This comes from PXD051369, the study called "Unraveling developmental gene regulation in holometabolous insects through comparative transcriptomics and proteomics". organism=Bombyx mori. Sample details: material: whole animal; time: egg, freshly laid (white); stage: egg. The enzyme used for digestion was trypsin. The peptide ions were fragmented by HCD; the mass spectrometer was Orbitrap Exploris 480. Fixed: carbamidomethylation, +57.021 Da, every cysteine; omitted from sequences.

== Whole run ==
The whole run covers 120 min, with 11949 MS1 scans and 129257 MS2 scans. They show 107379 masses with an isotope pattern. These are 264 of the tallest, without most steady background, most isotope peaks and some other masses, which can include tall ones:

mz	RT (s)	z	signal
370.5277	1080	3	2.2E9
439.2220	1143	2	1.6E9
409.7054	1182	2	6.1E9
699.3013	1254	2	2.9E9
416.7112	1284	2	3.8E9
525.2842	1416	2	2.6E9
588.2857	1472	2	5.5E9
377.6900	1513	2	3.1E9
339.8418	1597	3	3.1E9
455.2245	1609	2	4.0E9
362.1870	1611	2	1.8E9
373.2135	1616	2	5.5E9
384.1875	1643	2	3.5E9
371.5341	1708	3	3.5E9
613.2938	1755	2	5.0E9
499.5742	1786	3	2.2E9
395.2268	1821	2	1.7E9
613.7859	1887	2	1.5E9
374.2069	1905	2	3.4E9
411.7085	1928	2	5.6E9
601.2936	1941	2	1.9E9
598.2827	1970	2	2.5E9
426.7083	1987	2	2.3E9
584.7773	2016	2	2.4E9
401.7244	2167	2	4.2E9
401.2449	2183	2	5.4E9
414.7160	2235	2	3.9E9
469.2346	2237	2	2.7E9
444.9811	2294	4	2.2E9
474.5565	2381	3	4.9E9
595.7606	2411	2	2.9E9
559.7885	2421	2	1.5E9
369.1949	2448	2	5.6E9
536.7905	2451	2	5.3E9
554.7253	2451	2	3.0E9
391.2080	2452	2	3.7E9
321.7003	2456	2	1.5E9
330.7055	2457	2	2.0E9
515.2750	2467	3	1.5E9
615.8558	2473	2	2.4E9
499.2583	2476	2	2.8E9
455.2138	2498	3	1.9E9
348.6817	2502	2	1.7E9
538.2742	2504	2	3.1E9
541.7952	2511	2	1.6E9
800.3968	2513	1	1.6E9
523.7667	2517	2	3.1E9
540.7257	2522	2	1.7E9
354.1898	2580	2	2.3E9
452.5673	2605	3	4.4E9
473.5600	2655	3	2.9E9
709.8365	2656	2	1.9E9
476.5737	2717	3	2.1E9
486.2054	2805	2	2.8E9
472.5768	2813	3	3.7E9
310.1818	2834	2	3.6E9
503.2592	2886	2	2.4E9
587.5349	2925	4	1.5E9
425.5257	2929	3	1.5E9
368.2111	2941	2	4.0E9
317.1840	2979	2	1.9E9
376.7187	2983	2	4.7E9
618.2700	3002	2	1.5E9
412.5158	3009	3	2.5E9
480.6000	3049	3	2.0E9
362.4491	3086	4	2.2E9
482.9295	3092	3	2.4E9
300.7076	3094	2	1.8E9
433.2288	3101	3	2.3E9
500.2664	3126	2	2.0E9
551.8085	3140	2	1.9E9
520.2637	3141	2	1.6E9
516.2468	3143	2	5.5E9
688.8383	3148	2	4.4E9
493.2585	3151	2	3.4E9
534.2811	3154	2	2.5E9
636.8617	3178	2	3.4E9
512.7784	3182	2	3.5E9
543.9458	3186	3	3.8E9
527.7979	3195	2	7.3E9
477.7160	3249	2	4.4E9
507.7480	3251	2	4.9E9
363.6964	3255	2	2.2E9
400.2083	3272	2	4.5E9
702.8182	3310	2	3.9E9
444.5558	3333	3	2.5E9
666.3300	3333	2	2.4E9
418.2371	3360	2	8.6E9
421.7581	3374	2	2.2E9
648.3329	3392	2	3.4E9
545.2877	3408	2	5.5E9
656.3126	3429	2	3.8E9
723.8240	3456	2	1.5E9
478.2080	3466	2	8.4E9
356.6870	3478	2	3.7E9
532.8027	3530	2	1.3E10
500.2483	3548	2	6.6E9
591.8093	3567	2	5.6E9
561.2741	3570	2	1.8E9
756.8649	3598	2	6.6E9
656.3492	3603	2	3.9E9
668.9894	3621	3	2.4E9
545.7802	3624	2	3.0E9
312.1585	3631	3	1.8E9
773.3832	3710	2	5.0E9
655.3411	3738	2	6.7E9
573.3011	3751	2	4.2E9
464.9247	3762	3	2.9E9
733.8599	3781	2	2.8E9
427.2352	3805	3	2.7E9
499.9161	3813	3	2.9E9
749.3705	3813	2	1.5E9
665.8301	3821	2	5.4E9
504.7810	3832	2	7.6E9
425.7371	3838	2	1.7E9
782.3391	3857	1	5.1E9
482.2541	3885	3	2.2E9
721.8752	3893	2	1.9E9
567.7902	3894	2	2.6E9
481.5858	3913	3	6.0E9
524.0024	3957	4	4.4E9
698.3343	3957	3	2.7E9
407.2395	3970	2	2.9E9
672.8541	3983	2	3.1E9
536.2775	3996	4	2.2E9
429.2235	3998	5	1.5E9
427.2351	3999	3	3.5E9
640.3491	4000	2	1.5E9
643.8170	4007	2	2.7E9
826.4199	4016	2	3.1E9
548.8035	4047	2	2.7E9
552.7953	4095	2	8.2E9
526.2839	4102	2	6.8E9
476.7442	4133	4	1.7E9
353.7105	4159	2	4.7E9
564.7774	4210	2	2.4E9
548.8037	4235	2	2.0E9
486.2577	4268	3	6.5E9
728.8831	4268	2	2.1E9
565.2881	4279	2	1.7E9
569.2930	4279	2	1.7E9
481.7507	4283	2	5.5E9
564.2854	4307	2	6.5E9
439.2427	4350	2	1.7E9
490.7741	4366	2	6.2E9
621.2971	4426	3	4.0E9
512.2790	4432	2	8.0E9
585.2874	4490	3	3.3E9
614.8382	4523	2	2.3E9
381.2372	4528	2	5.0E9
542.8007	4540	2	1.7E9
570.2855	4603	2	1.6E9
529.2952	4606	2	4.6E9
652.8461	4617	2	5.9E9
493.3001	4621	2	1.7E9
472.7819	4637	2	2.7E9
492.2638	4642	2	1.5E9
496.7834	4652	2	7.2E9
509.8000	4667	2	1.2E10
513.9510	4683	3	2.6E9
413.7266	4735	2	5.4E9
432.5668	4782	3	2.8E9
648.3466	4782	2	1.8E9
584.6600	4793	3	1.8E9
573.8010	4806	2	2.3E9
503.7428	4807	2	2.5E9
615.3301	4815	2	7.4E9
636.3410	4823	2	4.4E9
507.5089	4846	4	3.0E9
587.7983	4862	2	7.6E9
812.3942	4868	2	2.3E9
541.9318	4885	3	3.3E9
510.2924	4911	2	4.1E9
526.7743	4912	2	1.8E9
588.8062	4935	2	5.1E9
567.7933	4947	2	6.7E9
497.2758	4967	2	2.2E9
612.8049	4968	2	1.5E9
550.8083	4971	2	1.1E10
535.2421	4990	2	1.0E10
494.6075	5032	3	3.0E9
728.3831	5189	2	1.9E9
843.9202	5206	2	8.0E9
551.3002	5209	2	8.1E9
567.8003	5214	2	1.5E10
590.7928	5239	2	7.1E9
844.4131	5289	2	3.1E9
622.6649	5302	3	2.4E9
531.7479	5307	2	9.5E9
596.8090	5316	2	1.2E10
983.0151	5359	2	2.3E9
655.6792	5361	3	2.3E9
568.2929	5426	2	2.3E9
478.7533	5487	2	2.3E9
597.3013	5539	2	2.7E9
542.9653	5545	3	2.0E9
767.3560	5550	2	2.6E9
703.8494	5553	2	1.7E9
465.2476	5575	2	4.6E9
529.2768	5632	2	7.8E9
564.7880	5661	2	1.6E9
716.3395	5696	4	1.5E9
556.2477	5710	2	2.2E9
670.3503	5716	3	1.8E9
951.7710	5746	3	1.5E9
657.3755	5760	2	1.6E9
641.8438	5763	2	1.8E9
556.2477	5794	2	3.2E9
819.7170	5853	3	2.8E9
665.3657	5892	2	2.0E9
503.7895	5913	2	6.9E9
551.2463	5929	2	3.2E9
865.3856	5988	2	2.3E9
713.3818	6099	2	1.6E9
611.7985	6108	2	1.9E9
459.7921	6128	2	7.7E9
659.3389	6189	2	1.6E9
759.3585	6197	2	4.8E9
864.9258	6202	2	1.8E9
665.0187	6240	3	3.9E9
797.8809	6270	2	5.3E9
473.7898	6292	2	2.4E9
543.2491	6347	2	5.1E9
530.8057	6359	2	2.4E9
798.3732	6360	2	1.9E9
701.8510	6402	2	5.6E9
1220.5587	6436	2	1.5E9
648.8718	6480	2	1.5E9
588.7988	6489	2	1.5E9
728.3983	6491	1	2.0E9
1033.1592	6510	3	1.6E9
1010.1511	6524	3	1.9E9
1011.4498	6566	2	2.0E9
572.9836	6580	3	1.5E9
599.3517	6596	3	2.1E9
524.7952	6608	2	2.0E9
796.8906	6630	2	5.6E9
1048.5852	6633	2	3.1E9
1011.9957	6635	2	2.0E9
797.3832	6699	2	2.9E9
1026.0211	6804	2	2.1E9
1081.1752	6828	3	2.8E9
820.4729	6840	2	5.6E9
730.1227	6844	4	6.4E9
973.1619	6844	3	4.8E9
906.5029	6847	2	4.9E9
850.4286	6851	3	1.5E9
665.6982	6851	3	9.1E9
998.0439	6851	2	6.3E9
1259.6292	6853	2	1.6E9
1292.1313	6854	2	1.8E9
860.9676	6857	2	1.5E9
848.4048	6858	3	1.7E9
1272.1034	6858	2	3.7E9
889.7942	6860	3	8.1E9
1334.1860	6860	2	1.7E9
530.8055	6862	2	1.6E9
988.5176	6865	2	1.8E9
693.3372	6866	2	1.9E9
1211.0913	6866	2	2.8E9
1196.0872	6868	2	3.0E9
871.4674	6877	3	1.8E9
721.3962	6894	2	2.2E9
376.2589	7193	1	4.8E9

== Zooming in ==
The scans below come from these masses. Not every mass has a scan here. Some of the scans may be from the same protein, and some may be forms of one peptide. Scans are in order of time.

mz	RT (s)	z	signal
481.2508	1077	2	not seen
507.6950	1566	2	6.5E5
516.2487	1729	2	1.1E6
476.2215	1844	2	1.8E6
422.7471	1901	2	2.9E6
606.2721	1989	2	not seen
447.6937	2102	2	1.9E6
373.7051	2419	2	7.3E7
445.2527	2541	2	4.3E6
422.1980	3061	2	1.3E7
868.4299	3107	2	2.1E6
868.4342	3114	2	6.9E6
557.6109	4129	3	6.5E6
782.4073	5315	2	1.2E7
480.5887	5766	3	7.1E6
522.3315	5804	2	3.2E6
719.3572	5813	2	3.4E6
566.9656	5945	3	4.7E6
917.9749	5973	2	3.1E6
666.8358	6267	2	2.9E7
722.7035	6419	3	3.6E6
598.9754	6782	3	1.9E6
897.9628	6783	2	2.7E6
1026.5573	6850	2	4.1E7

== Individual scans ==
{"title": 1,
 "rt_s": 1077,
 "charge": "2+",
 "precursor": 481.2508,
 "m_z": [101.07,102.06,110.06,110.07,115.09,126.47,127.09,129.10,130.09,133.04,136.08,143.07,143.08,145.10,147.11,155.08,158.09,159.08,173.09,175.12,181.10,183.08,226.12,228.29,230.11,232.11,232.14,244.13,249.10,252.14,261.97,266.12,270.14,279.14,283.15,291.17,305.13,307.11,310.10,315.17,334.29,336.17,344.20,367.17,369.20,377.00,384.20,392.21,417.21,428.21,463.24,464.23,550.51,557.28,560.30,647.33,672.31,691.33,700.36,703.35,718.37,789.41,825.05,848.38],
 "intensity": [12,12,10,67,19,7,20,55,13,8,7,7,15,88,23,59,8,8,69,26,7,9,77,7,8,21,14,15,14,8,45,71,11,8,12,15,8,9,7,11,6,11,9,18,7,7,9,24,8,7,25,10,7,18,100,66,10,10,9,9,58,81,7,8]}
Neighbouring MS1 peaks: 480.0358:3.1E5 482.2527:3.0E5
Likeliest peptide: ATAASPATGSK
Match probability: 99%
Other contenders: none
From: 2-oxoglutarate dehydrogenase complex component E1 (A0A8R2R8L1)
Marked peaks:
- y1 +K, 147.11
- y3 +GS, 291.17
- y4 +T, 392.21
- y6 +PA, 560.30
- y7 +S, 647.33
- y8 +A, 718.37
- y9 +A, 789.41
- b2 +AT, 173.09
- b3 +A, 244.13
- b4 +A, 315.17
- y1-H2O, 129.10
- y1-NH3, 130.09
- y8-H2O, 700.36
- b2-H2O, 155.08
- b3-H2O, 226.12
- a2, 145.10
- int(AA-CO), 115.09
- int(AA), 143.08
- int(AS), 159.08
- int(AAS), 230.11
- int(PAT-H2O), 252.14
- int(PAT), 270.14

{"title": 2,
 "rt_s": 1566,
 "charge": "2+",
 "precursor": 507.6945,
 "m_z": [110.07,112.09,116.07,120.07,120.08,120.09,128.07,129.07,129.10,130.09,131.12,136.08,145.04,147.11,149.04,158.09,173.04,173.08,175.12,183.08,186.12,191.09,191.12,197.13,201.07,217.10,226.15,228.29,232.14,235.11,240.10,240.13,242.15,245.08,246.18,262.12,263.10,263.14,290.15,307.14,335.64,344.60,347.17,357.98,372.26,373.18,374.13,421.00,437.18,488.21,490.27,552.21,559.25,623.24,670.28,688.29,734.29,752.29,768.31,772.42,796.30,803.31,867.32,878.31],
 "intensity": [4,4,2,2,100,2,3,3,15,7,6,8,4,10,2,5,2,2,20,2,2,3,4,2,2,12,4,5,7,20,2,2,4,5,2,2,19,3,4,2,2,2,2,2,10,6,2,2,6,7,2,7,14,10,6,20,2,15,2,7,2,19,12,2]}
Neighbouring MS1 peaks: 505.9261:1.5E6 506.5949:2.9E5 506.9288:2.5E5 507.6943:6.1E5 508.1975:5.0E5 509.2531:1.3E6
Likeliest peptide: FDEADM(+15.99)DR
Match probability: 99%
Other contenders: none
From: 2-oxoglutarate dehydrogenase complex component E1 (A0A8R2R8L1)
Marked peaks:
- y1 +R, 175.12
- y2 +D, 290.15
- y3 +M(+15.99), 437.18
- y4 +D, 552.21
- y5 +A, 623.24
- y6 +E, 752.29
- y7 +D, 867.32
- b2 +FD, 263.10
- y1-NH3, 158.09
- y3-CH4SO, 373.18
- y4-CH4SO, 488.21
- y5-CH4SO, 559.25
- y6-CH4SO, 688.29
- y7-CH4SO, 803.31
- b3-H2O, 374.13
- a2, 235.11
- int(DE), 245.08
- imm. R-NH3, 112.09
- imm. F, 120.08

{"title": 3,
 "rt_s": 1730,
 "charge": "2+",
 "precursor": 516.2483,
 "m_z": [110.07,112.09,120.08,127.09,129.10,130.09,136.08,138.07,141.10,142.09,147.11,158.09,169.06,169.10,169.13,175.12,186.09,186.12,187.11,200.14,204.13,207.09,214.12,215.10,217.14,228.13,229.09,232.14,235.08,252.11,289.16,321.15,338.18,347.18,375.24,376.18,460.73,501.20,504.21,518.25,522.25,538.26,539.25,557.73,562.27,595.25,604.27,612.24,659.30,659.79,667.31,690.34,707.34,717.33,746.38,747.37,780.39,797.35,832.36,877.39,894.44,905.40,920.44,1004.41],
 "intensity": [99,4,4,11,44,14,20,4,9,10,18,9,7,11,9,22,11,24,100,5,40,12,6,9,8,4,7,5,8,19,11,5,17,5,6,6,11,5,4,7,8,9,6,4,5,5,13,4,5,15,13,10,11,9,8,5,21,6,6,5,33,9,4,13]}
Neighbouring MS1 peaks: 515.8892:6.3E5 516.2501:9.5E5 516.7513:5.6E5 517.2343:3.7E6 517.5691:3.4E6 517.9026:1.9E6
Likeliest peptide: HNIEAEYR
Match probability: 99%
Other contenders: none
From: Thymidylate kinase (A0A8R1WEE8)
Marked peaks:
- y1 +R, 175.12
- y2 +Y, 338.18
- y4 +AE, 538.26
- y5 +E, 667.31
- y6 +I, 780.39
- y7 +N, 894.44
- b2 +HN, 252.11
- y1-NH3, 158.09
- y2-NH3, 321.15
- b2-NH3, 235.08
- imm. H, 110.07
- imm. R-NH3, 112.09
- imm. Y, 136.08

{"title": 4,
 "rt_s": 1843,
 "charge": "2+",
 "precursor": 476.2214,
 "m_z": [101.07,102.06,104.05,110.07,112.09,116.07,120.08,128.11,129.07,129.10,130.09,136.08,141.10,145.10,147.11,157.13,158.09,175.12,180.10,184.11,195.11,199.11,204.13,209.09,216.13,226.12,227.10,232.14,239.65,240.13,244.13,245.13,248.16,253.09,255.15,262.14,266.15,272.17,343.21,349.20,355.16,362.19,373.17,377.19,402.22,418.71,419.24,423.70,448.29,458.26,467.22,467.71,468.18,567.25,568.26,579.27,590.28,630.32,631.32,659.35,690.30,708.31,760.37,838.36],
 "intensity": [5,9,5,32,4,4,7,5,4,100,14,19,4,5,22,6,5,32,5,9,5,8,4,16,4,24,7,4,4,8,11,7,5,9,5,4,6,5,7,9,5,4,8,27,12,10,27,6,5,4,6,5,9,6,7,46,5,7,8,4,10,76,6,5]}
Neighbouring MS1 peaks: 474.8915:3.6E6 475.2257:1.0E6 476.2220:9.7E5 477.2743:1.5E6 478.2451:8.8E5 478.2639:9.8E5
Likeliest peptide: DKECPFR
Match probability: 99%
Other contenders: none
From: Thioredoxin domain-containing protein 17 (101742990, A0A8R2R156)
Marked peaks:
- y1 +R, 175.12
- y3 +PF, 419.24
- y4 +C, 579.27
- y5 +E, 708.31
- y6 2+ +K, 418.71
- b2 +DK, 244.13
- b3 +E, 373.17
- y1-NH3, 158.09
- y3-NH3, 402.22
- y5-H2O, 690.30
- b2-H2O, 226.12
- b2-NH3, 227.10
- b3-H2O, 355.16
- a2, 216.13
- parent-H2O 2+, 467.22
- parent-NH3 2+, 467.71
- imm. E, 102.06
- imm. R-NH3, 112.09
- imm. F, 120.08
Probable second peptide in the scan: DHSGAVPEGTEPAR (3+), giving b2 253.09, y3 343.21, b5 468.18, b6 567.25, y6 630.32

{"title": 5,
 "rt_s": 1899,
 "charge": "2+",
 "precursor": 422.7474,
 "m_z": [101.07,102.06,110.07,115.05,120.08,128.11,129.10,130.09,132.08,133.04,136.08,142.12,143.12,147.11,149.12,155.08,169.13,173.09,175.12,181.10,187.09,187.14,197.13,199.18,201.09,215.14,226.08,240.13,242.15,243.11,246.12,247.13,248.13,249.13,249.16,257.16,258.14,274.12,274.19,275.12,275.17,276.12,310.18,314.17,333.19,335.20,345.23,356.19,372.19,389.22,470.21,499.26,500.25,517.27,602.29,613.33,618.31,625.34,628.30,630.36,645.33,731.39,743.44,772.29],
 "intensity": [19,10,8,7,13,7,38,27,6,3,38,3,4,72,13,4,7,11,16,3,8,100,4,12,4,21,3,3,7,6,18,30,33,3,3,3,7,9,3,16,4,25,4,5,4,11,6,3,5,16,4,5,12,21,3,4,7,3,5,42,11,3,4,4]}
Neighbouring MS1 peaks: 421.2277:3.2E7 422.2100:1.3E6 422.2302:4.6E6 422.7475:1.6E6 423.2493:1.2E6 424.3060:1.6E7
Likeliest peptide: TLLQNQK
Match probability: 99%
Other contenders: none
From: 2-oxoglutarate dehydrogenase complex component E1 (A0A8R2R8L1)
Marked peaks:
- y1 +K, 147.11
- y2 +Q, 275.17
- y3 +N, 389.22
- y4 +Q, 517.27
- y5 +L, 630.36
- y6 +L, 743.44
- b2 +TL, 215.14
- y1-H2O, 129.10
- y1-NH3, 130.09
- y2-H2O, 257.16
- y2-NH3, 258.14
- y3-NH3, 372.19
- y4-H2O, 499.26
- y4-NH3, 500.25
- y5-NH3, 613.33
- b2-H2O, 197.13
- a2, 187.14
- int(LQ), 242.15
- int(QN), 243.11
- int(LQN), 356.19
- imm. Q, 101.07

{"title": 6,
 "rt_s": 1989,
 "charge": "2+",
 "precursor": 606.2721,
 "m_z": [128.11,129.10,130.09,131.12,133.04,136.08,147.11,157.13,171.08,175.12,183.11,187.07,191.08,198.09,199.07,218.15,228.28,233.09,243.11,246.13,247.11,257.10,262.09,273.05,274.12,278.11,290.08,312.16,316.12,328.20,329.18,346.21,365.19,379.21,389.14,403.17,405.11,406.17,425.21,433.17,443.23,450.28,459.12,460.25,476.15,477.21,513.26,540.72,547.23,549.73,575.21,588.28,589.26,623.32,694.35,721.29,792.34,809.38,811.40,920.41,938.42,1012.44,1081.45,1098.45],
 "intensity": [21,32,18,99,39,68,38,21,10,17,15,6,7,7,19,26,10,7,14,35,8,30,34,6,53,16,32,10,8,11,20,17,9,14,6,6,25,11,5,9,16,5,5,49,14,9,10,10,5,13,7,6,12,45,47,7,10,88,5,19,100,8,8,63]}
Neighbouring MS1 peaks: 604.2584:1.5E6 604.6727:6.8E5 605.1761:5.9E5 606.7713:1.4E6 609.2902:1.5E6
Likeliest peptide: ICEDAYNQAK
Match probability: 99%
Other contenders: none
From: 2-oxoglutarate dehydrogenase complex component E1 (A0A8R2R8L1)
Marked peaks:
- y1 +K, 147.11
- y2 +A, 218.15
- y3 +Q, 346.21
- y4 +N, 460.25
- y5 +Y, 623.32
- y5 2+, 312.16
- y6 +A, 694.35
- y7 +D, 809.38
- y8 +E, 938.42
- y9 +C, 1098.45
- y9 2+, 549.73
- b2 +IC, 274.12
- b3 +E, 403.17
- y1-H2O, 129.10
- y1-NH3, 130.09
- y3-H2O, 328.20
- y3-NH3, 329.18
- y4-NH3, 443.23
- y7-NH3, 792.34
- y8-H2O, 920.41
- y9-H2O 2+, 540.72
- a2, 246.13
- int(DA), 187.07
- int(NQ), 243.11
- int(CE-CO), 262.09
- int(YN), 278.11
- int(CE), 290.08
- int(EDA), 316.12
- int(CED), 405.11
- int(YNQ), 406.17
- int(CEDA), 476.15
- imm. C(cam), 133.04
- imm. Y, 136.08

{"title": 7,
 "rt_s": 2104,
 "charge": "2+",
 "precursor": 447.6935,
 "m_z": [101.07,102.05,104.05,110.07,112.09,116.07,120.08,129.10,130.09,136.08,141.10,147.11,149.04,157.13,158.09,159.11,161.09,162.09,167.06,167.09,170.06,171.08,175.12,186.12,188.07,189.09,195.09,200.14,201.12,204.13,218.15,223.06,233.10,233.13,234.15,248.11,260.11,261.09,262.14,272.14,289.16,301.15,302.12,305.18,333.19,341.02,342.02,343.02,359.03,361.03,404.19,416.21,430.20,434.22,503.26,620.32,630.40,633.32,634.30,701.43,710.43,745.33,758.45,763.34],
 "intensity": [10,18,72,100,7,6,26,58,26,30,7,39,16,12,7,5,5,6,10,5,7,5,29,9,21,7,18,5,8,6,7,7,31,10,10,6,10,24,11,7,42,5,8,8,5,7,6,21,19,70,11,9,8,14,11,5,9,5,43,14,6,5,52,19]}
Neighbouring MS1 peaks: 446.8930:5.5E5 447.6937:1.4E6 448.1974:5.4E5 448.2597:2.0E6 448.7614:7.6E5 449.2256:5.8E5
Likeliest peptide: MEMVDNR
Match probability: 99%
Other contenders: none
From: 2-oxoglutarate dehydrogenase complex component E1 (A0A8R2R8L1)
Marked peaks:
- y1 +R, 175.12
- y2 +N, 289.16
- y3 +D, 404.19
- y4 +V, 503.26
- y5 +M, 634.30
- y6 +E, 763.34
- b2 +ME, 261.09
- y1-NH3, 158.09
- y2-NH3, 272.14
- y6-H2O, 745.33
- a2, 233.10
- imm. E, 102.05
- imm. M, 104.05
- imm. R-NH3, 112.09

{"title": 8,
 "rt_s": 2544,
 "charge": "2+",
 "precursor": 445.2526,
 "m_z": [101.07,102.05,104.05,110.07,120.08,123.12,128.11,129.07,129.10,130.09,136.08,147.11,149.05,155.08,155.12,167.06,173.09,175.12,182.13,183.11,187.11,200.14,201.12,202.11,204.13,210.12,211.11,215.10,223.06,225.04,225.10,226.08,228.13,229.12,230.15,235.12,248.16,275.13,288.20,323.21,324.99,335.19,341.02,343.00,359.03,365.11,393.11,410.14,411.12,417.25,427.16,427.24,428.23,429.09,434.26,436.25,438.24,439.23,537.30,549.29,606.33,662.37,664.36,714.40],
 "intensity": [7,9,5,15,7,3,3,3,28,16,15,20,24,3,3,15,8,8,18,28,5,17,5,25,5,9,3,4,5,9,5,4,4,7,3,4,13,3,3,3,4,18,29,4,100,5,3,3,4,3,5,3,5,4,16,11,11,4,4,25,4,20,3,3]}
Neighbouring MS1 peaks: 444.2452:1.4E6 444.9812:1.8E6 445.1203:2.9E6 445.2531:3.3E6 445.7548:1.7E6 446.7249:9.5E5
Likeliest peptide: QVIDVSTK
Match probability: 99%
Other contenders: none
From: 2-oxoglutarate dehydrogenase complex component E1 (A0A8R2R8L1)
Marked peaks:
- y1 +K, 147.11
- y2 +T, 248.16
- y3 +S, 335.19
- y4 +V, 434.26
- y5 +D, 549.29
- y6 +I, 662.37
- b2 +QV, 228.13
- y1-H2O, 129.10
- y1-NH3, 130.09
- y2-H2O, 230.15
- b2-H2O, 210.12
- b2-NH3, 211.11
- b3-H2O, 323.21
- b4-H2O, 438.24
- b5-H2O, 537.30
- a1, 101.07
- a2, 200.14
- parent-H2O 2+, 436.25

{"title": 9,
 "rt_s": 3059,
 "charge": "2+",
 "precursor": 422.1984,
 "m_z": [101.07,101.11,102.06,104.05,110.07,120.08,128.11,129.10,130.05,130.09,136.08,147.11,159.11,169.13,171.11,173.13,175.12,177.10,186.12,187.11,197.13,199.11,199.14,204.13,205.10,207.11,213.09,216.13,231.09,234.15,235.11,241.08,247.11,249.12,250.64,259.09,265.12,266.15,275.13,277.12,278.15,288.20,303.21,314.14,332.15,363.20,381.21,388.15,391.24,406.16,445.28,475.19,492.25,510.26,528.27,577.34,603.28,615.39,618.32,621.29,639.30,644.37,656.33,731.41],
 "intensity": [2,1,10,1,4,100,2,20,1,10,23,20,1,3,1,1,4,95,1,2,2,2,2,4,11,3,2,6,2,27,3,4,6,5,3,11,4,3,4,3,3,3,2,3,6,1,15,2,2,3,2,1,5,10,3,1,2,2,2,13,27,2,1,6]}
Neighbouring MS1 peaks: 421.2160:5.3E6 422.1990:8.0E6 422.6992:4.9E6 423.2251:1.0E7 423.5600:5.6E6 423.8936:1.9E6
Likeliest peptide: GFEEFSK
Match probability: 99%
Other contenders: none
From: Thioredoxin domain-containing protein 17 (101742990, A0A8R2R156)
Marked peaks:
- y1 +K, 147.11
- y2 +S, 234.15
- y3 +F, 381.21
- y4 +E, 510.26
- y5 +E, 639.30
- b2 +GF, 205.10
- y1-H2O, 129.10
- y1-NH3, 130.09
- y2-H2O, 216.13
- y3-H2O, 363.20
- y4-H2O, 492.25
- y5-H2O, 621.29
- a2, 177.10
- int(FS-CO), 207.11
- int(FS), 235.11
- int(EE-H2O), 241.08
- int(FE-CO), 249.12
- int(EE), 259.09
- int(FE), 277.12
- int(FEE-H2O), 388.15
- int(FEE), 406.16
- imm. K, 101.11
- imm. E, 102.06
- imm. F, 120.08

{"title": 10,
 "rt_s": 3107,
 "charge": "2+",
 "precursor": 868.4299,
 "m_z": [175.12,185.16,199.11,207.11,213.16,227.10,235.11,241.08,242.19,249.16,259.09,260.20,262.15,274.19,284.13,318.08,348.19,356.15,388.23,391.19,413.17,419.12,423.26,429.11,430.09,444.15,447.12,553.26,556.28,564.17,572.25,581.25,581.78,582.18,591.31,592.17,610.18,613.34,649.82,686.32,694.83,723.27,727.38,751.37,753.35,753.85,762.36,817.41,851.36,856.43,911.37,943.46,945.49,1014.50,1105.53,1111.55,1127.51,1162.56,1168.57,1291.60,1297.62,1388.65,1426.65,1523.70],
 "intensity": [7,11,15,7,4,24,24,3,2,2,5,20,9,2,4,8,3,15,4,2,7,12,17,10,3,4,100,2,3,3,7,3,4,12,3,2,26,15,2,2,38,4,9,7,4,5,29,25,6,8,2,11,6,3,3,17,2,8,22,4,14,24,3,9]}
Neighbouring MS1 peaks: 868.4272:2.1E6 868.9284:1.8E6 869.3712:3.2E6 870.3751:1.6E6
Likeliest peptide: VIPEEGPASENPQNVR
Match probability: 90%
Other contenders: none
From: 2-oxoglutarate dehydrogenase complex component E1 (A0A8R2R8L1)
Marked peaks:
- y1 +R, 175.12
- y2 +V, 274.19
- y3 +N, 388.23
- y5 +PQ, 613.34
- y6 +N, 727.38
- y7 +E, 856.43
- y8 +S, 943.46
- y9 +A, 1014.50
- y10 +P, 1111.55
- y10 2+, 556.28
- y11 +G, 1168.57
- y12 +E, 1297.62
- y13 +E, 1426.65
- y14 +P, 1523.70
- y14 2+, 762.36
- b2 +VI, 213.16
- y14-H2O 2+, 753.35
- y14-NH3 2+, 753.85
- a2, 185.16
- int(EGP), 284.13
- int(PEE), 356.15
- int(PEEG), 413.17
- int(PEEGPA), 581.25

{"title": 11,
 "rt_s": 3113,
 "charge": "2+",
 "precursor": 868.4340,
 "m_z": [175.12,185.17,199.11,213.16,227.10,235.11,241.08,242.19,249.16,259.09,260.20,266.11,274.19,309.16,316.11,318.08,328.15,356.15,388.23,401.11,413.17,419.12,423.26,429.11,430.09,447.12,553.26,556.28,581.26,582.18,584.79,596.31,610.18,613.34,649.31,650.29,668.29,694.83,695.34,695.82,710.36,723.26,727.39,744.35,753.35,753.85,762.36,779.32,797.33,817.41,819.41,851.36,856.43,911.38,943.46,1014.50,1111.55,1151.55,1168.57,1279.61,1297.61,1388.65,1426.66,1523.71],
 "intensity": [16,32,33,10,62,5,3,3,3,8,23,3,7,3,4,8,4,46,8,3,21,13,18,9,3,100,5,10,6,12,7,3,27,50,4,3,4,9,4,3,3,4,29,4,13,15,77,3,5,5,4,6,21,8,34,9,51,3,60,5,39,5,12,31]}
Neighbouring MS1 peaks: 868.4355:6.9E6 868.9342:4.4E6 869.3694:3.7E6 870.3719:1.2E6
The same precursor as scan 10 and at about the same time. Shared peaks include that scan's y9, y10, y10 2+, y11, y12, y13, y14 and y14 2+.
Likeliest peptide: VIPEEGPASENPQNVR
Match probability: 99%
Other contenders: none
From: 2-oxoglutarate dehydrogenase complex component E1 (A0A8R2R8L1)
Marked peaks:
- y1 +R, 175.12
- y2 +V, 274.19
- y3 +N, 388.23
- y5 +PQ, 613.34
- y6 +N, 727.39
- y7 +E, 856.43
- y8 +S, 943.46
- y9 +A, 1014.50
- y10 +P, 1111.55
- y10 2+, 556.28
- y11 +G, 1168.57
- y11 2+, 584.79
- y12 +E, 1297.61
- y12 2+, 649.31
- y13 +E, 1426.66
- y14 +P, 1523.71
- y14 2+, 762.36
- b2 +VI, 213.16
- y5-NH3, 596.31
- y6-NH3, 710.36
- y11-NH3, 1151.55
- y12-H2O, 1279.61
- y14-H2O 2+, 753.35
- y14-NH3 2+, 753.85
- a2, 185.17
- int(PE-CO), 199.11
- int(PE), 227.10
- int(EE-H2O), 241.08
- int(EE), 259.09
- int(EEG), 316.11
- int(PEE), 356.15
- int(PEEG), 413.17
- int(PEEGPA), 581.26

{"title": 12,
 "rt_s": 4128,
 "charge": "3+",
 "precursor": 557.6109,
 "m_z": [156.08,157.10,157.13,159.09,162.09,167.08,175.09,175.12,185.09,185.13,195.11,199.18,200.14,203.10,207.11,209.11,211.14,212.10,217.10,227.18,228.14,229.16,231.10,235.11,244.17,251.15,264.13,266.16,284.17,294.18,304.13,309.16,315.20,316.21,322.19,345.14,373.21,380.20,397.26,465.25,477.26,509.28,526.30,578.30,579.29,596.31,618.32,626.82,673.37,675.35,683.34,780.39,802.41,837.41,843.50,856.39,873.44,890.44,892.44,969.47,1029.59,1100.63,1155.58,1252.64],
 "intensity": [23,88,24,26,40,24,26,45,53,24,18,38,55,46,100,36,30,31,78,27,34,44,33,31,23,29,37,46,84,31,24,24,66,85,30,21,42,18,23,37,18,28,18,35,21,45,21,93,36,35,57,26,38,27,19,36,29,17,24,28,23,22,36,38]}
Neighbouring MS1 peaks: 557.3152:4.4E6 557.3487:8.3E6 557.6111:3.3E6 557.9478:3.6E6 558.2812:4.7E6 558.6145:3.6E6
Likeliest peptide: FSSPPPNAAEFEIHK
Match probability: 99%
Other contenders: none
From: 2-oxoglutarate dehydrogenase complex component E1 (A0A8R2R8L1)
Marked peaks:
- y2 +HK, 284.17
- y3 +I, 397.26
- y4 +E, 526.30
- y5 +F, 673.37
- y6 +E, 802.41
- y7 +A, 873.44
- y10 +PNA, 1155.58
- y10 2+, 578.30
- y11 +P, 1252.64
- y11 2+, 626.82
- y12 2+ +P, 675.35
- b2 +FS, 235.11
- y2-H2O, 266.16
- y4-NH3, 509.28
- y11-NH3 2+, 618.32
- b2-H2O, 217.10
- b3-H2O, 304.13
- a2, 207.11
- int(PPN), 309.16
- int(EIH), 380.20

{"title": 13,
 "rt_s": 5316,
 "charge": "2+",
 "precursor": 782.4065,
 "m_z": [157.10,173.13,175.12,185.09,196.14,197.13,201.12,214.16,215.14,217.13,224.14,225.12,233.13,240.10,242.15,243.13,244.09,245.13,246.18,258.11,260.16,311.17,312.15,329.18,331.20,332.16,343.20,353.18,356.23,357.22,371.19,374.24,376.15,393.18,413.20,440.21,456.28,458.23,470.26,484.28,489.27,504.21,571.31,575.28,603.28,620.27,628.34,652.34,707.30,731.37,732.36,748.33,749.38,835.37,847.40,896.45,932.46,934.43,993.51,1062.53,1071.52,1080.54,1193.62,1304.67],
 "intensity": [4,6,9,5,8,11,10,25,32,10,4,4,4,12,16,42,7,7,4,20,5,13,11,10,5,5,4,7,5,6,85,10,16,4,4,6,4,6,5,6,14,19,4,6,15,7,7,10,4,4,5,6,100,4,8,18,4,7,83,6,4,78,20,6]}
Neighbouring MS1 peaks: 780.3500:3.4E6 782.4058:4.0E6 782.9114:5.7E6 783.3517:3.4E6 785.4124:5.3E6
Likeliest peptide: LEQISPFPYDQVK
Match probability: 99%
Other contenders: none
From: 2-oxoglutarate dehydrogenase complex component E1 (A0A8R2R8L1)
Marked peaks:
- y2 +VK, 246.18
- y3 +Q, 374.24
- y4 +D, 489.27
- y6 +PY, 749.38
- y7 +F, 896.45
- y8 +P, 993.51
- y9 +S, 1080.54
- y10 +I, 1193.62
- b2 +LE, 243.13
- b3 +Q, 371.19
- b4 +I, 484.28
- b5 +S, 571.31
- y3-H2O, 356.23
- y6-H2O, 731.37
- y6-NH3, 732.36
- y7-NH3 2+, 440.21
- y9-H2O, 1062.53
- b2-H2O, 225.12
- b3-H2O, 353.18
- a2, 215.14
- a4, 456.28
- int(SP-CO), 157.10
- int(IS-CO), 173.13
- int(SP), 185.09
- int(IS), 201.12
- int(QI-CO), 214.16
- int(PF-CO), 217.13
- int(EQ-H2O), 240.10
- int(QI), 242.15
- int(DQ), 244.09
- int(PF), 245.13
- int(EQ), 258.11
- int(QIS-H2O), 311.17
- int(QIS), 329.18
- int(SPF), 332.16
- int(PYD), 376.15
- int(EQIS), 458.23
- int(PYDQ), 504.21
- int(PYDQV), 603.28
- int(PFPYD), 620.27
- int(PFPYDQ), 748.33

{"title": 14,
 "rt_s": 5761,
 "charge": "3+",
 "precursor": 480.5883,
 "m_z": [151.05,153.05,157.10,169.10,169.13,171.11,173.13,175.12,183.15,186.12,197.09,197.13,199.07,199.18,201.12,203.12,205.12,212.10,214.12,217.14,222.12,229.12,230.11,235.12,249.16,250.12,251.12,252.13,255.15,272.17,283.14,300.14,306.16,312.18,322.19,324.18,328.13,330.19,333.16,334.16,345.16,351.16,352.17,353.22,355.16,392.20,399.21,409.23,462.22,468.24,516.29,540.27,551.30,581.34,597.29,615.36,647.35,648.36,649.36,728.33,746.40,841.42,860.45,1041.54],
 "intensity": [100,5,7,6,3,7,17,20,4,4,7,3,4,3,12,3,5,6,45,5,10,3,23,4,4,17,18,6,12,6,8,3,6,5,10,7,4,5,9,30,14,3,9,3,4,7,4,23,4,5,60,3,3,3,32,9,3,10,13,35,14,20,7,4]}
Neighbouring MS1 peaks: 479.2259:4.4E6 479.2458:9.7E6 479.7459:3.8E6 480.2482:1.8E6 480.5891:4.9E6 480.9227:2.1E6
Likeliest peptide: LGVESIIMGMPHR
Match probability: 99%
Other contenders: none
From: 2-oxoglutarate dehydrogenase complex component E1 (A0A8R2R8L1)
Marked peaks:
- y1 +R, 175.12
- y2 +H, 312.18
- y3 +P, 409.23
- y3 2+, 205.12
- y4 +M, 540.27
- y5 +G, 597.29
- y6 +M, 728.33
- y7 +I, 841.42
- y9 +SI, 1041.54
- b2 +LG, 171.11
- y3-NH3, 392.20
- b5-H2O, 468.24
- b6-H2O, 581.34

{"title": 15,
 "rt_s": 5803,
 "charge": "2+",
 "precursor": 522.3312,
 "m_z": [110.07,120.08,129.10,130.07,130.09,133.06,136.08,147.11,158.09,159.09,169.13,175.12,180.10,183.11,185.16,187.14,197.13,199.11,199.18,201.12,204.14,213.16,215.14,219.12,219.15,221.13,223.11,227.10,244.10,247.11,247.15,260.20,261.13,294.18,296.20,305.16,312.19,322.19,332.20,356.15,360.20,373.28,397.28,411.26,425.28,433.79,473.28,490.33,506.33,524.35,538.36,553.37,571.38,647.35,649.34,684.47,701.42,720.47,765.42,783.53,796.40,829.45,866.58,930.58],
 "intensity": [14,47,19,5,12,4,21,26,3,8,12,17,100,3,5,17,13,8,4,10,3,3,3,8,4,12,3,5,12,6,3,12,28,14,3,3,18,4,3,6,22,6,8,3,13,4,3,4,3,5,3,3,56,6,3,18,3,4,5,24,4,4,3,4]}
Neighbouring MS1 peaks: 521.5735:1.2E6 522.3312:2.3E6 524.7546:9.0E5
Likeliest peptide: LM(+15.99)VIPTLIK
Match probability: 99%
Other contenders: none
From: Thioredoxin domain-containing protein 17 (101742990, A0A8R2R156)
Marked peaks:
- y1 +K, 147.11
- y2 +I, 260.20
- y3 +L, 373.28
- y5 +PT, 571.38
- y6 +I, 684.47
- y7 +V, 783.53
- y8 +M(+15.99), 930.58
- b2 +LM(+15.99), 261.13
- b3 +V, 360.20
- b4 +I, 473.28
- y1-H2O, 129.10
- y1-NH3, 130.09
- y5-H2O, 553.37
- b2-CH4SO, 197.13
- b3-CH4SO, 296.20
- b5-CH4SO, 506.33
- b7-CH4SO, 720.47
- a3, 332.20
- parent-CH4SO 2+, 490.33
- int(IPT-H2O), 294.18
- int(IPT), 312.19
- int(IPTL), 425.28

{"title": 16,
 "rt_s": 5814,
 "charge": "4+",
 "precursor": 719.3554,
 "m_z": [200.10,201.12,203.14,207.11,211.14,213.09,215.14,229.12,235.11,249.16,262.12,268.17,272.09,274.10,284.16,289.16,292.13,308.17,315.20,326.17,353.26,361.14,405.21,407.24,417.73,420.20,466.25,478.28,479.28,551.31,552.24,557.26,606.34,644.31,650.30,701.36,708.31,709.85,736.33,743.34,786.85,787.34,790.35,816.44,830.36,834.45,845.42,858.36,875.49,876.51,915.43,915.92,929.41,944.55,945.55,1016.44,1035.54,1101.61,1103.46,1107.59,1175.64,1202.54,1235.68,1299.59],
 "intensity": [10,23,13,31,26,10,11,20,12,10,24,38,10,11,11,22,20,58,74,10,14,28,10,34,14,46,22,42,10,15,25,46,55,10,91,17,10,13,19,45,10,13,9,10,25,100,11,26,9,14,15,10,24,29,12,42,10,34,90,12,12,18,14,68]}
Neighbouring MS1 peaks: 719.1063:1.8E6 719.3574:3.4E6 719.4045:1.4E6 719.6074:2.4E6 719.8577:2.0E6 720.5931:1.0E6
Likeliest peptide: GHLVAQLDPLGISTGDPVSSADWHGGMR with an M+1 precursor
Match probability: 99%
Other contenders: none
From: 2-oxoglutarate dehydrogenase complex component E1 (A0A8R2R8L1)
Marked peaks:
- y4, 420.20
- y5 +H, 557.26
- y6 +W, 743.34
- y7 +D, 858.36
- y8 +A, 929.41
- y9 +S, 1016.44
- y10 +S, 1103.46
- y10 2+, 552.24
- y11 +V, 1202.54
- y12 +P, 1299.59
- y12 2+, 650.30
- y14 2+ +GD, 736.33
- y15 2+ +T, 786.85
- y16 2+ +S, 830.36
- y18 2+ +GI, 915.43
- b3 +GHL, 308.17
- b4 +V, 407.24
- b5 +A, 478.28
- b6 +Q, 606.34
- b8 +LD, 834.45
- b8 2+, 417.73
- b9 2+ +P, 466.25
- b11 +LG, 1101.61
- b11 2+, 551.31
- b8-H2O, 816.44
- int(AQ), 200.10
- int(IS), 201.12
- int(PL), 211.14
- int(DP), 213.09
- int(LD), 229.12
- int(PLG), 268.17
- int(TGD), 274.10
- int(PVS), 284.16
- int(LDP), 326.17
- int(STGD), 361.14
- y15 2+ 13C, 787.34

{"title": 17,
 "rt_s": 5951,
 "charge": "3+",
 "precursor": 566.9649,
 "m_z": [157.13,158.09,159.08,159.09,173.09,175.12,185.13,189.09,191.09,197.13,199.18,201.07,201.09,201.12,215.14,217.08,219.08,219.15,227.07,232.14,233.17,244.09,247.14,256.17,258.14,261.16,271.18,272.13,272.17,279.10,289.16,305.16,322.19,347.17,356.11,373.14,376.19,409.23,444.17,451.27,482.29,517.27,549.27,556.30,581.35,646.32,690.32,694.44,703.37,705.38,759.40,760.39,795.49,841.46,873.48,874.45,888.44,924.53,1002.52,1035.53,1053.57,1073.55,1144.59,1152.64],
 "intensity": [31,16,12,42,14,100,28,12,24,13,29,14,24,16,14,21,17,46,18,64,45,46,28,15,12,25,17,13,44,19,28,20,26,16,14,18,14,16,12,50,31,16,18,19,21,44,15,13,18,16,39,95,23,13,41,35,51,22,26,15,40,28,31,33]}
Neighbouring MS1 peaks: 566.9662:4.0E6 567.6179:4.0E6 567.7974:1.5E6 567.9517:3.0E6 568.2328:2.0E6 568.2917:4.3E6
Likeliest peptide: MSATGVVEETLVHIGR
Match probability: 99%
Other contenders: none
From: 2-oxoglutarate dehydrogenase complex component E1 (A0A8R2R8L1)
Marked peaks:
- y1 +R, 175.12
- y2 +G, 232.14
- y4 +HI, 482.29
- y5 +V, 581.35
- y6 +L, 694.44
- y7 +T, 795.49
- y8 +E, 924.53
- y9 +E, 1053.57
- y10 +V, 1152.64
- b2 +MS, 219.08
- b7, 646.32
- y1-NH3, 158.09
- b2-H2O, 201.07
- a2, 191.09
- int(GVV), 256.17
- int(TGV), 258.14
- int(TLVH), 451.27

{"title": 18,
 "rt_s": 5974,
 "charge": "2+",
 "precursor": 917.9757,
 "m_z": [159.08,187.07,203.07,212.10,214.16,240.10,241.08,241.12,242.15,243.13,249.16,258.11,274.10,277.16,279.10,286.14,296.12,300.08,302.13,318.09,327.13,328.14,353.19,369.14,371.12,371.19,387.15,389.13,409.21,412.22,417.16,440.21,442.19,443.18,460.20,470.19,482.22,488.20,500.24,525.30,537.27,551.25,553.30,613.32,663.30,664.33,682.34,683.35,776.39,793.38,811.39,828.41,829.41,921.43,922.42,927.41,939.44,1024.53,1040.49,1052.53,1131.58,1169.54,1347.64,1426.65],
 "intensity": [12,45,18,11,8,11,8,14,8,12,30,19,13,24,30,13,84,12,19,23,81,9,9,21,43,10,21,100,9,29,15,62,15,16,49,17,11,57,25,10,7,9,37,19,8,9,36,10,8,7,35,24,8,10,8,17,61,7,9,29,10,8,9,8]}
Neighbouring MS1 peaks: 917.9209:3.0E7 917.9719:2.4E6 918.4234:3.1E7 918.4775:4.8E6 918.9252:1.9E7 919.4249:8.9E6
Likeliest peptide: YADQLIAEGVVTAEEVK
Match probability: 60%
Other contenders: EQILETKASASSSNRGR with an M+1 precursor [15%]; other [25%]
More than one peptide fits the precursor and some of the fragments.
From: 2-oxoglutarate dehydrogenase complex component E1 (A0A8R2R8L1), if the peptide is right
Marked peaks, assuming the first:
- y11, 1131.58

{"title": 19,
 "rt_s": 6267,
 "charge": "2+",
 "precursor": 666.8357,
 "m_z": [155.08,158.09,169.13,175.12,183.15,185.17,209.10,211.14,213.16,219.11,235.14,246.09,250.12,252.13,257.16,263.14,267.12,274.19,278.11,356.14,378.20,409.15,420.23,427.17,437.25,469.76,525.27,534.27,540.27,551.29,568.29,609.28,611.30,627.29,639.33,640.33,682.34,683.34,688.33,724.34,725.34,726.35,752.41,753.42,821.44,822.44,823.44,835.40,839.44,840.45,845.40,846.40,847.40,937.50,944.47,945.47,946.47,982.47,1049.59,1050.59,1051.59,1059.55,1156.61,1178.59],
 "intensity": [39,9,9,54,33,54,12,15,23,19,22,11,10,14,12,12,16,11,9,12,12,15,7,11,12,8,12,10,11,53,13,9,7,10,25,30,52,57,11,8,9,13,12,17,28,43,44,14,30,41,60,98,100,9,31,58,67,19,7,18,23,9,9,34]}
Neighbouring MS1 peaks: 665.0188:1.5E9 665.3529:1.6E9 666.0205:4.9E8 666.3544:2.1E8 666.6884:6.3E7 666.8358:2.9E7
Likeliest peptide: GPPVFFYFSGSK
Match probability: 90%
Other contenders: none
From: Thioredoxin domain-containing protein 17 (101742990, A0A8R2R156)
Marked peaks:
- y4, 378.20
- y5 +F, 525.27
- y6 +Y, 688.33
- y7 +F, 835.40
- y8 +F, 982.47
- y10 +PV, 1178.59
- b2 +GP, 155.08
- b3 +P, 252.13

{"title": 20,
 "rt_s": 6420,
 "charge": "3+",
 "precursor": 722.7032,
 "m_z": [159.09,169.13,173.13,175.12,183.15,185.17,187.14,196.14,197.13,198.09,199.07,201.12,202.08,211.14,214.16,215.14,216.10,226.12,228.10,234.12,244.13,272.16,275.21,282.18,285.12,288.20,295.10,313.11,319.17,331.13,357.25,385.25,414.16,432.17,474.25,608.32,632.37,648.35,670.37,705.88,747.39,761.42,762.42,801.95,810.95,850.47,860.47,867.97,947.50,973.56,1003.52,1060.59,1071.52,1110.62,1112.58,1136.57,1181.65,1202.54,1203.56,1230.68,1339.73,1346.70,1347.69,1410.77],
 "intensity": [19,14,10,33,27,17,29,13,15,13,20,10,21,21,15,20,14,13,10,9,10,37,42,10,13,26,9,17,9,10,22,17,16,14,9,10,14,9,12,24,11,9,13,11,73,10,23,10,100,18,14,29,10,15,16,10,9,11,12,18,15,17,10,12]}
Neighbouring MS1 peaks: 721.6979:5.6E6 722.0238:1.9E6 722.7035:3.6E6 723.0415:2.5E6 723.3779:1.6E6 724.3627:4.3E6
Likeliest peptide: (+42.01)-SSNTNPLAGTAHLLDELDKK
Match probability: 99%
Other contenders: none
From: U6 snRNA-associated Sm-like protein LSm1 (LSM1, Q1HQ51)
Marked peaks:
- y2 +KK, 275.21
- y5 +ELD, 632.37
- y6 +D, 747.39
- y7 +L, 860.47
- y8 +L, 973.56
- y9 +H, 1110.62
- y10 +A, 1181.65
- y12 +GT, 1339.73
- y12 2+, 670.37
- y13 +A, 1410.77
- y13 2+, 705.88
- y14 2+ +L, 762.42
- y15 2+ +P, 810.95
- y16 2+ +N, 867.97
- b3 +(+42.01)-SSN, 331.13
- b4 +T, 432.17
- y15-H2O 2+, 801.95
- b2-H2O, 199.07
- b3-H2O, 313.11
- b4-H2O, 414.16
- int(PLA), 282.18

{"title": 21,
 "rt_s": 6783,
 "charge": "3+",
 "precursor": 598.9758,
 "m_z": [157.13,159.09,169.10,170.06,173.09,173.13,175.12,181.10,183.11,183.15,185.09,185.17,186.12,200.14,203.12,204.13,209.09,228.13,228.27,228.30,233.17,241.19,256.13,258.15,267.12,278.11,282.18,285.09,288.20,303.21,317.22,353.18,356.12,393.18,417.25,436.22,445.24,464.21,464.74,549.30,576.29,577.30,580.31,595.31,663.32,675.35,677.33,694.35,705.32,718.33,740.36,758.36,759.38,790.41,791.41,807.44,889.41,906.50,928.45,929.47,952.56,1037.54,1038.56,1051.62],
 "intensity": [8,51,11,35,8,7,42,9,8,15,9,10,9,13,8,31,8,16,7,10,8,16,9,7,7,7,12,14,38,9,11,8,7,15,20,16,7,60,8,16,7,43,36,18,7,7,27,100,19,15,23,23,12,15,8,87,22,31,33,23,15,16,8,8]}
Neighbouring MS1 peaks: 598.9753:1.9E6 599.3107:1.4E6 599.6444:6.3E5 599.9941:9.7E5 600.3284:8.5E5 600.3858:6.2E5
Likeliest peptide: EPSPALYMVLNYELR
Match probability: 99%
Other contenders: none
From: Methylosome subunit pICln (101742580, A0A8R2AKJ5)
Marked peaks:
- y1 +R, 175.12
- y2 +L, 288.20
- y3 +E, 417.25
- y4 +Y, 580.31
- y5 +N, 694.35
- y6 +L, 807.44
- y7 +V, 906.50
- y8 +M, 1037.54
- b6, 595.31
- b8 +YM, 889.41
- y5-NH3, 677.33
- y6-NH3, 790.41
- y7-NH3 2+, 445.24
- b2-H2O, 209.09
- b4-H2O, 393.18
- b5-H2O, 464.21
- b6-H2O, 577.30
- b7-H2O, 740.36
- int(PA), 169.10
- int(PS), 185.09
- int(LN-CO), 200.14
- int(LN), 228.13
- int(SPA), 256.13
- int(NY), 278.11
- int(PAL), 282.18
- int(PSPA), 353.18
- int(PALYMV), 675.35

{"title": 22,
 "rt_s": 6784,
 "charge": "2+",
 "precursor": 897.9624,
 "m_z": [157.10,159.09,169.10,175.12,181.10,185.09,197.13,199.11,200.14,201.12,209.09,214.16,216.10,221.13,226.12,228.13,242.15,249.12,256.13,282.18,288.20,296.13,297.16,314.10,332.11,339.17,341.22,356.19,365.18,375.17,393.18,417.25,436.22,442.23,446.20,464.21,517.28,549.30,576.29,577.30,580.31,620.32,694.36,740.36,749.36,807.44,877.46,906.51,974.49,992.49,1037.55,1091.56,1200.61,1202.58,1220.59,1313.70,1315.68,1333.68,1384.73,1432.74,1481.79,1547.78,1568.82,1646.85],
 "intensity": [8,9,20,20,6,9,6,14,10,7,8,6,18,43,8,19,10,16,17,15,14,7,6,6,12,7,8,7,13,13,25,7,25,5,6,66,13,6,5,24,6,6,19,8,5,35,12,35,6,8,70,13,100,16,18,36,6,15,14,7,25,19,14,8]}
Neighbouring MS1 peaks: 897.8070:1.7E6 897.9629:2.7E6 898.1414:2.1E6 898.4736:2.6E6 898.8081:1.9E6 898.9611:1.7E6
The same neutral mass as scan 21, at another charge and at about the same time. The peaks in common include scan 21's y1, y2, y4, y5, y6, y7 and y8.
Likeliest peptide: EPSPALYMVLNYELR
Match probability: 99%
Other contenders: none
From: Methylosome subunit pICln (101742580, A0A8R2AKJ5)
Marked peaks:
- y1 +R, 175.12
- y2 +L, 288.20
- y4 +YE, 580.31
- y5 +N, 694.36
- y6 +L, 807.44
- y7 +V, 906.51
- y8 +M, 1037.55
- y9 +Y, 1200.61
- y10 +L, 1313.70
- y11 +A, 1384.73
- y12 +P, 1481.79
- y13 +S, 1568.82
- b2-H2O, 209.09
- b3-H2O, 296.13
- b4-H2O, 393.18
- b5-H2O, 464.21
- b6-H2O, 577.30
- b7-H2O, 740.36
- a2, 199.11
- int(PS-CO), 157.10
- int(PA), 169.10
- int(PS), 185.09
- int(LN-CO), 200.14
- int(LN), 228.13
- int(SPA), 256.13
- int(PAL), 282.18
- int(PALYM), 576.29
Probable second peptide in the scan: TFTNIQINLVDVLEVDKENMTVR (3+), giving b2 249.12, y5 620.32, y6 749.36, y7 877.46, y8 992.49, y9 1091.56, y10 1220.59, y11 1333.68, y13 1547.78, y14 1646.85

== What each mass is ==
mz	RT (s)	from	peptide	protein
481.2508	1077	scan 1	ATAASPATGSK	2-oxoglutarate dehydrogenase complex component E1 (A0A8R2R8L1)
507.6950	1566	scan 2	FDEADM(+15.99)DR	2-oxoglutarate dehydrogenase complex component E1 (A0A8R2R8L1)
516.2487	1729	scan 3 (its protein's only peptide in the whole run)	HNIEAEYR	Thymidylate kinase (A0A8R1WEE8) (rests on one peptide)
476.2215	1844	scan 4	DKECPFR	Thioredoxin domain-containing protein 17 (A0A8R2R156)
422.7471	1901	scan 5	TLLQNQK	2-oxoglutarate dehydrogenase complex component E1 (A0A8R2R8L1)
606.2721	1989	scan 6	ICEDAYNQAK	2-oxoglutarate dehydrogenase complex component E1 (A0A8R2R8L1)
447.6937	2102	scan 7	MEMVDNR	2-oxoglutarate dehydrogenase complex component E1 (A0A8R2R8L1)
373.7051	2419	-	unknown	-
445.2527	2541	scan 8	QVIDVSTK	2-oxoglutarate dehydrogenase complex component E1 (A0A8R2R8L1)
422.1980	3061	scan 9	GFEEFSK	Thioredoxin domain-containing protein 17 (A0A8R2R156)
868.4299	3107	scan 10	VIPEEGPASENPQNVR	2-oxoglutarate dehydrogenase complex component E1 (A0A8R2R8L1)
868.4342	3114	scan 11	VIPEEGPASENPQNVR	2-oxoglutarate dehydrogenase complex component E1 (A0A8R2R8L1)
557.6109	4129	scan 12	FSSPPPNAAEFEIHK	2-oxoglutarate dehydrogenase complex component E1 (A0A8R2R8L1)
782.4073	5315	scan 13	LEQISPFPYDQVK	2-oxoglutarate dehydrogenase complex component E1 (A0A8R2R8L1)
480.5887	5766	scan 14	LGVESIIMGMPHR	2-oxoglutarate dehydrogenase complex component E1 (A0A8R2R8L1)
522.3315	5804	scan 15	LM(+15.99)VIPTLIK	Thioredoxin domain-containing protein 17 (A0A8R2R156)
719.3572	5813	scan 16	GHLVAQLDPLGISTGDPVSSADWHGGMR with an M+1 precursor	2-oxoglutarate dehydrogenase complex component E1 (A0A8R2R8L1)
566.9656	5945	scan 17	MSATGVVEETLVHIGR	2-oxoglutarate dehydrogenase complex component E1 (A0A8R2R8L1)
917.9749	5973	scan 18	YADQLIAEGVVTAEEVK (uncertain)	2-oxoglutarate dehydrogenase complex component E1 (A0A8R2R8L1), if the peptide is right
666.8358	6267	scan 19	GPPVFFYFSGSK	Thioredoxin domain-containing protein 17 (A0A8R2R156)
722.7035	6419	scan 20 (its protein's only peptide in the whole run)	(+42.01)-SSNTNPLAGTAHLLDELDKK	LSM1 (rests on one peptide)
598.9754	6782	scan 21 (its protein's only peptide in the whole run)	EPSPALYMVLNYELR	Methylosome subunit pICln (A0A8R2AKJ5) (rests on one peptide)
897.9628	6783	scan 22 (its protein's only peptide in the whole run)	EPSPALYMVLNYELR	Methylosome subunit pICln (A0A8R2AKJ5) (rests on one peptide)
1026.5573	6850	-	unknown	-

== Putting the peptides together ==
- Scans 1, 2, 5, 6, 7, 8, 10, 11, 12, 13, 14, 16 and 17: 12 peptides of 2-oxoglutarate dehydrogenase complex component E1 (A0A8R2R8L1). These scans cover residues 149-176, 190-197, 305-325, 577-586, 613-628, 630-644, 654-660, 894-909, 940-952, 985-991 and 1035-1045 of its 1062 residues. Scan 18 may belong here too.
- Scans 4, 9, 15 and 19: 4 peptides of Thioredoxin domain-containing protein 17 (101742990, A0A8R2R156). These scans cover residues 39-45, 54-65, 109-115 and 122-130 of its 156 residues.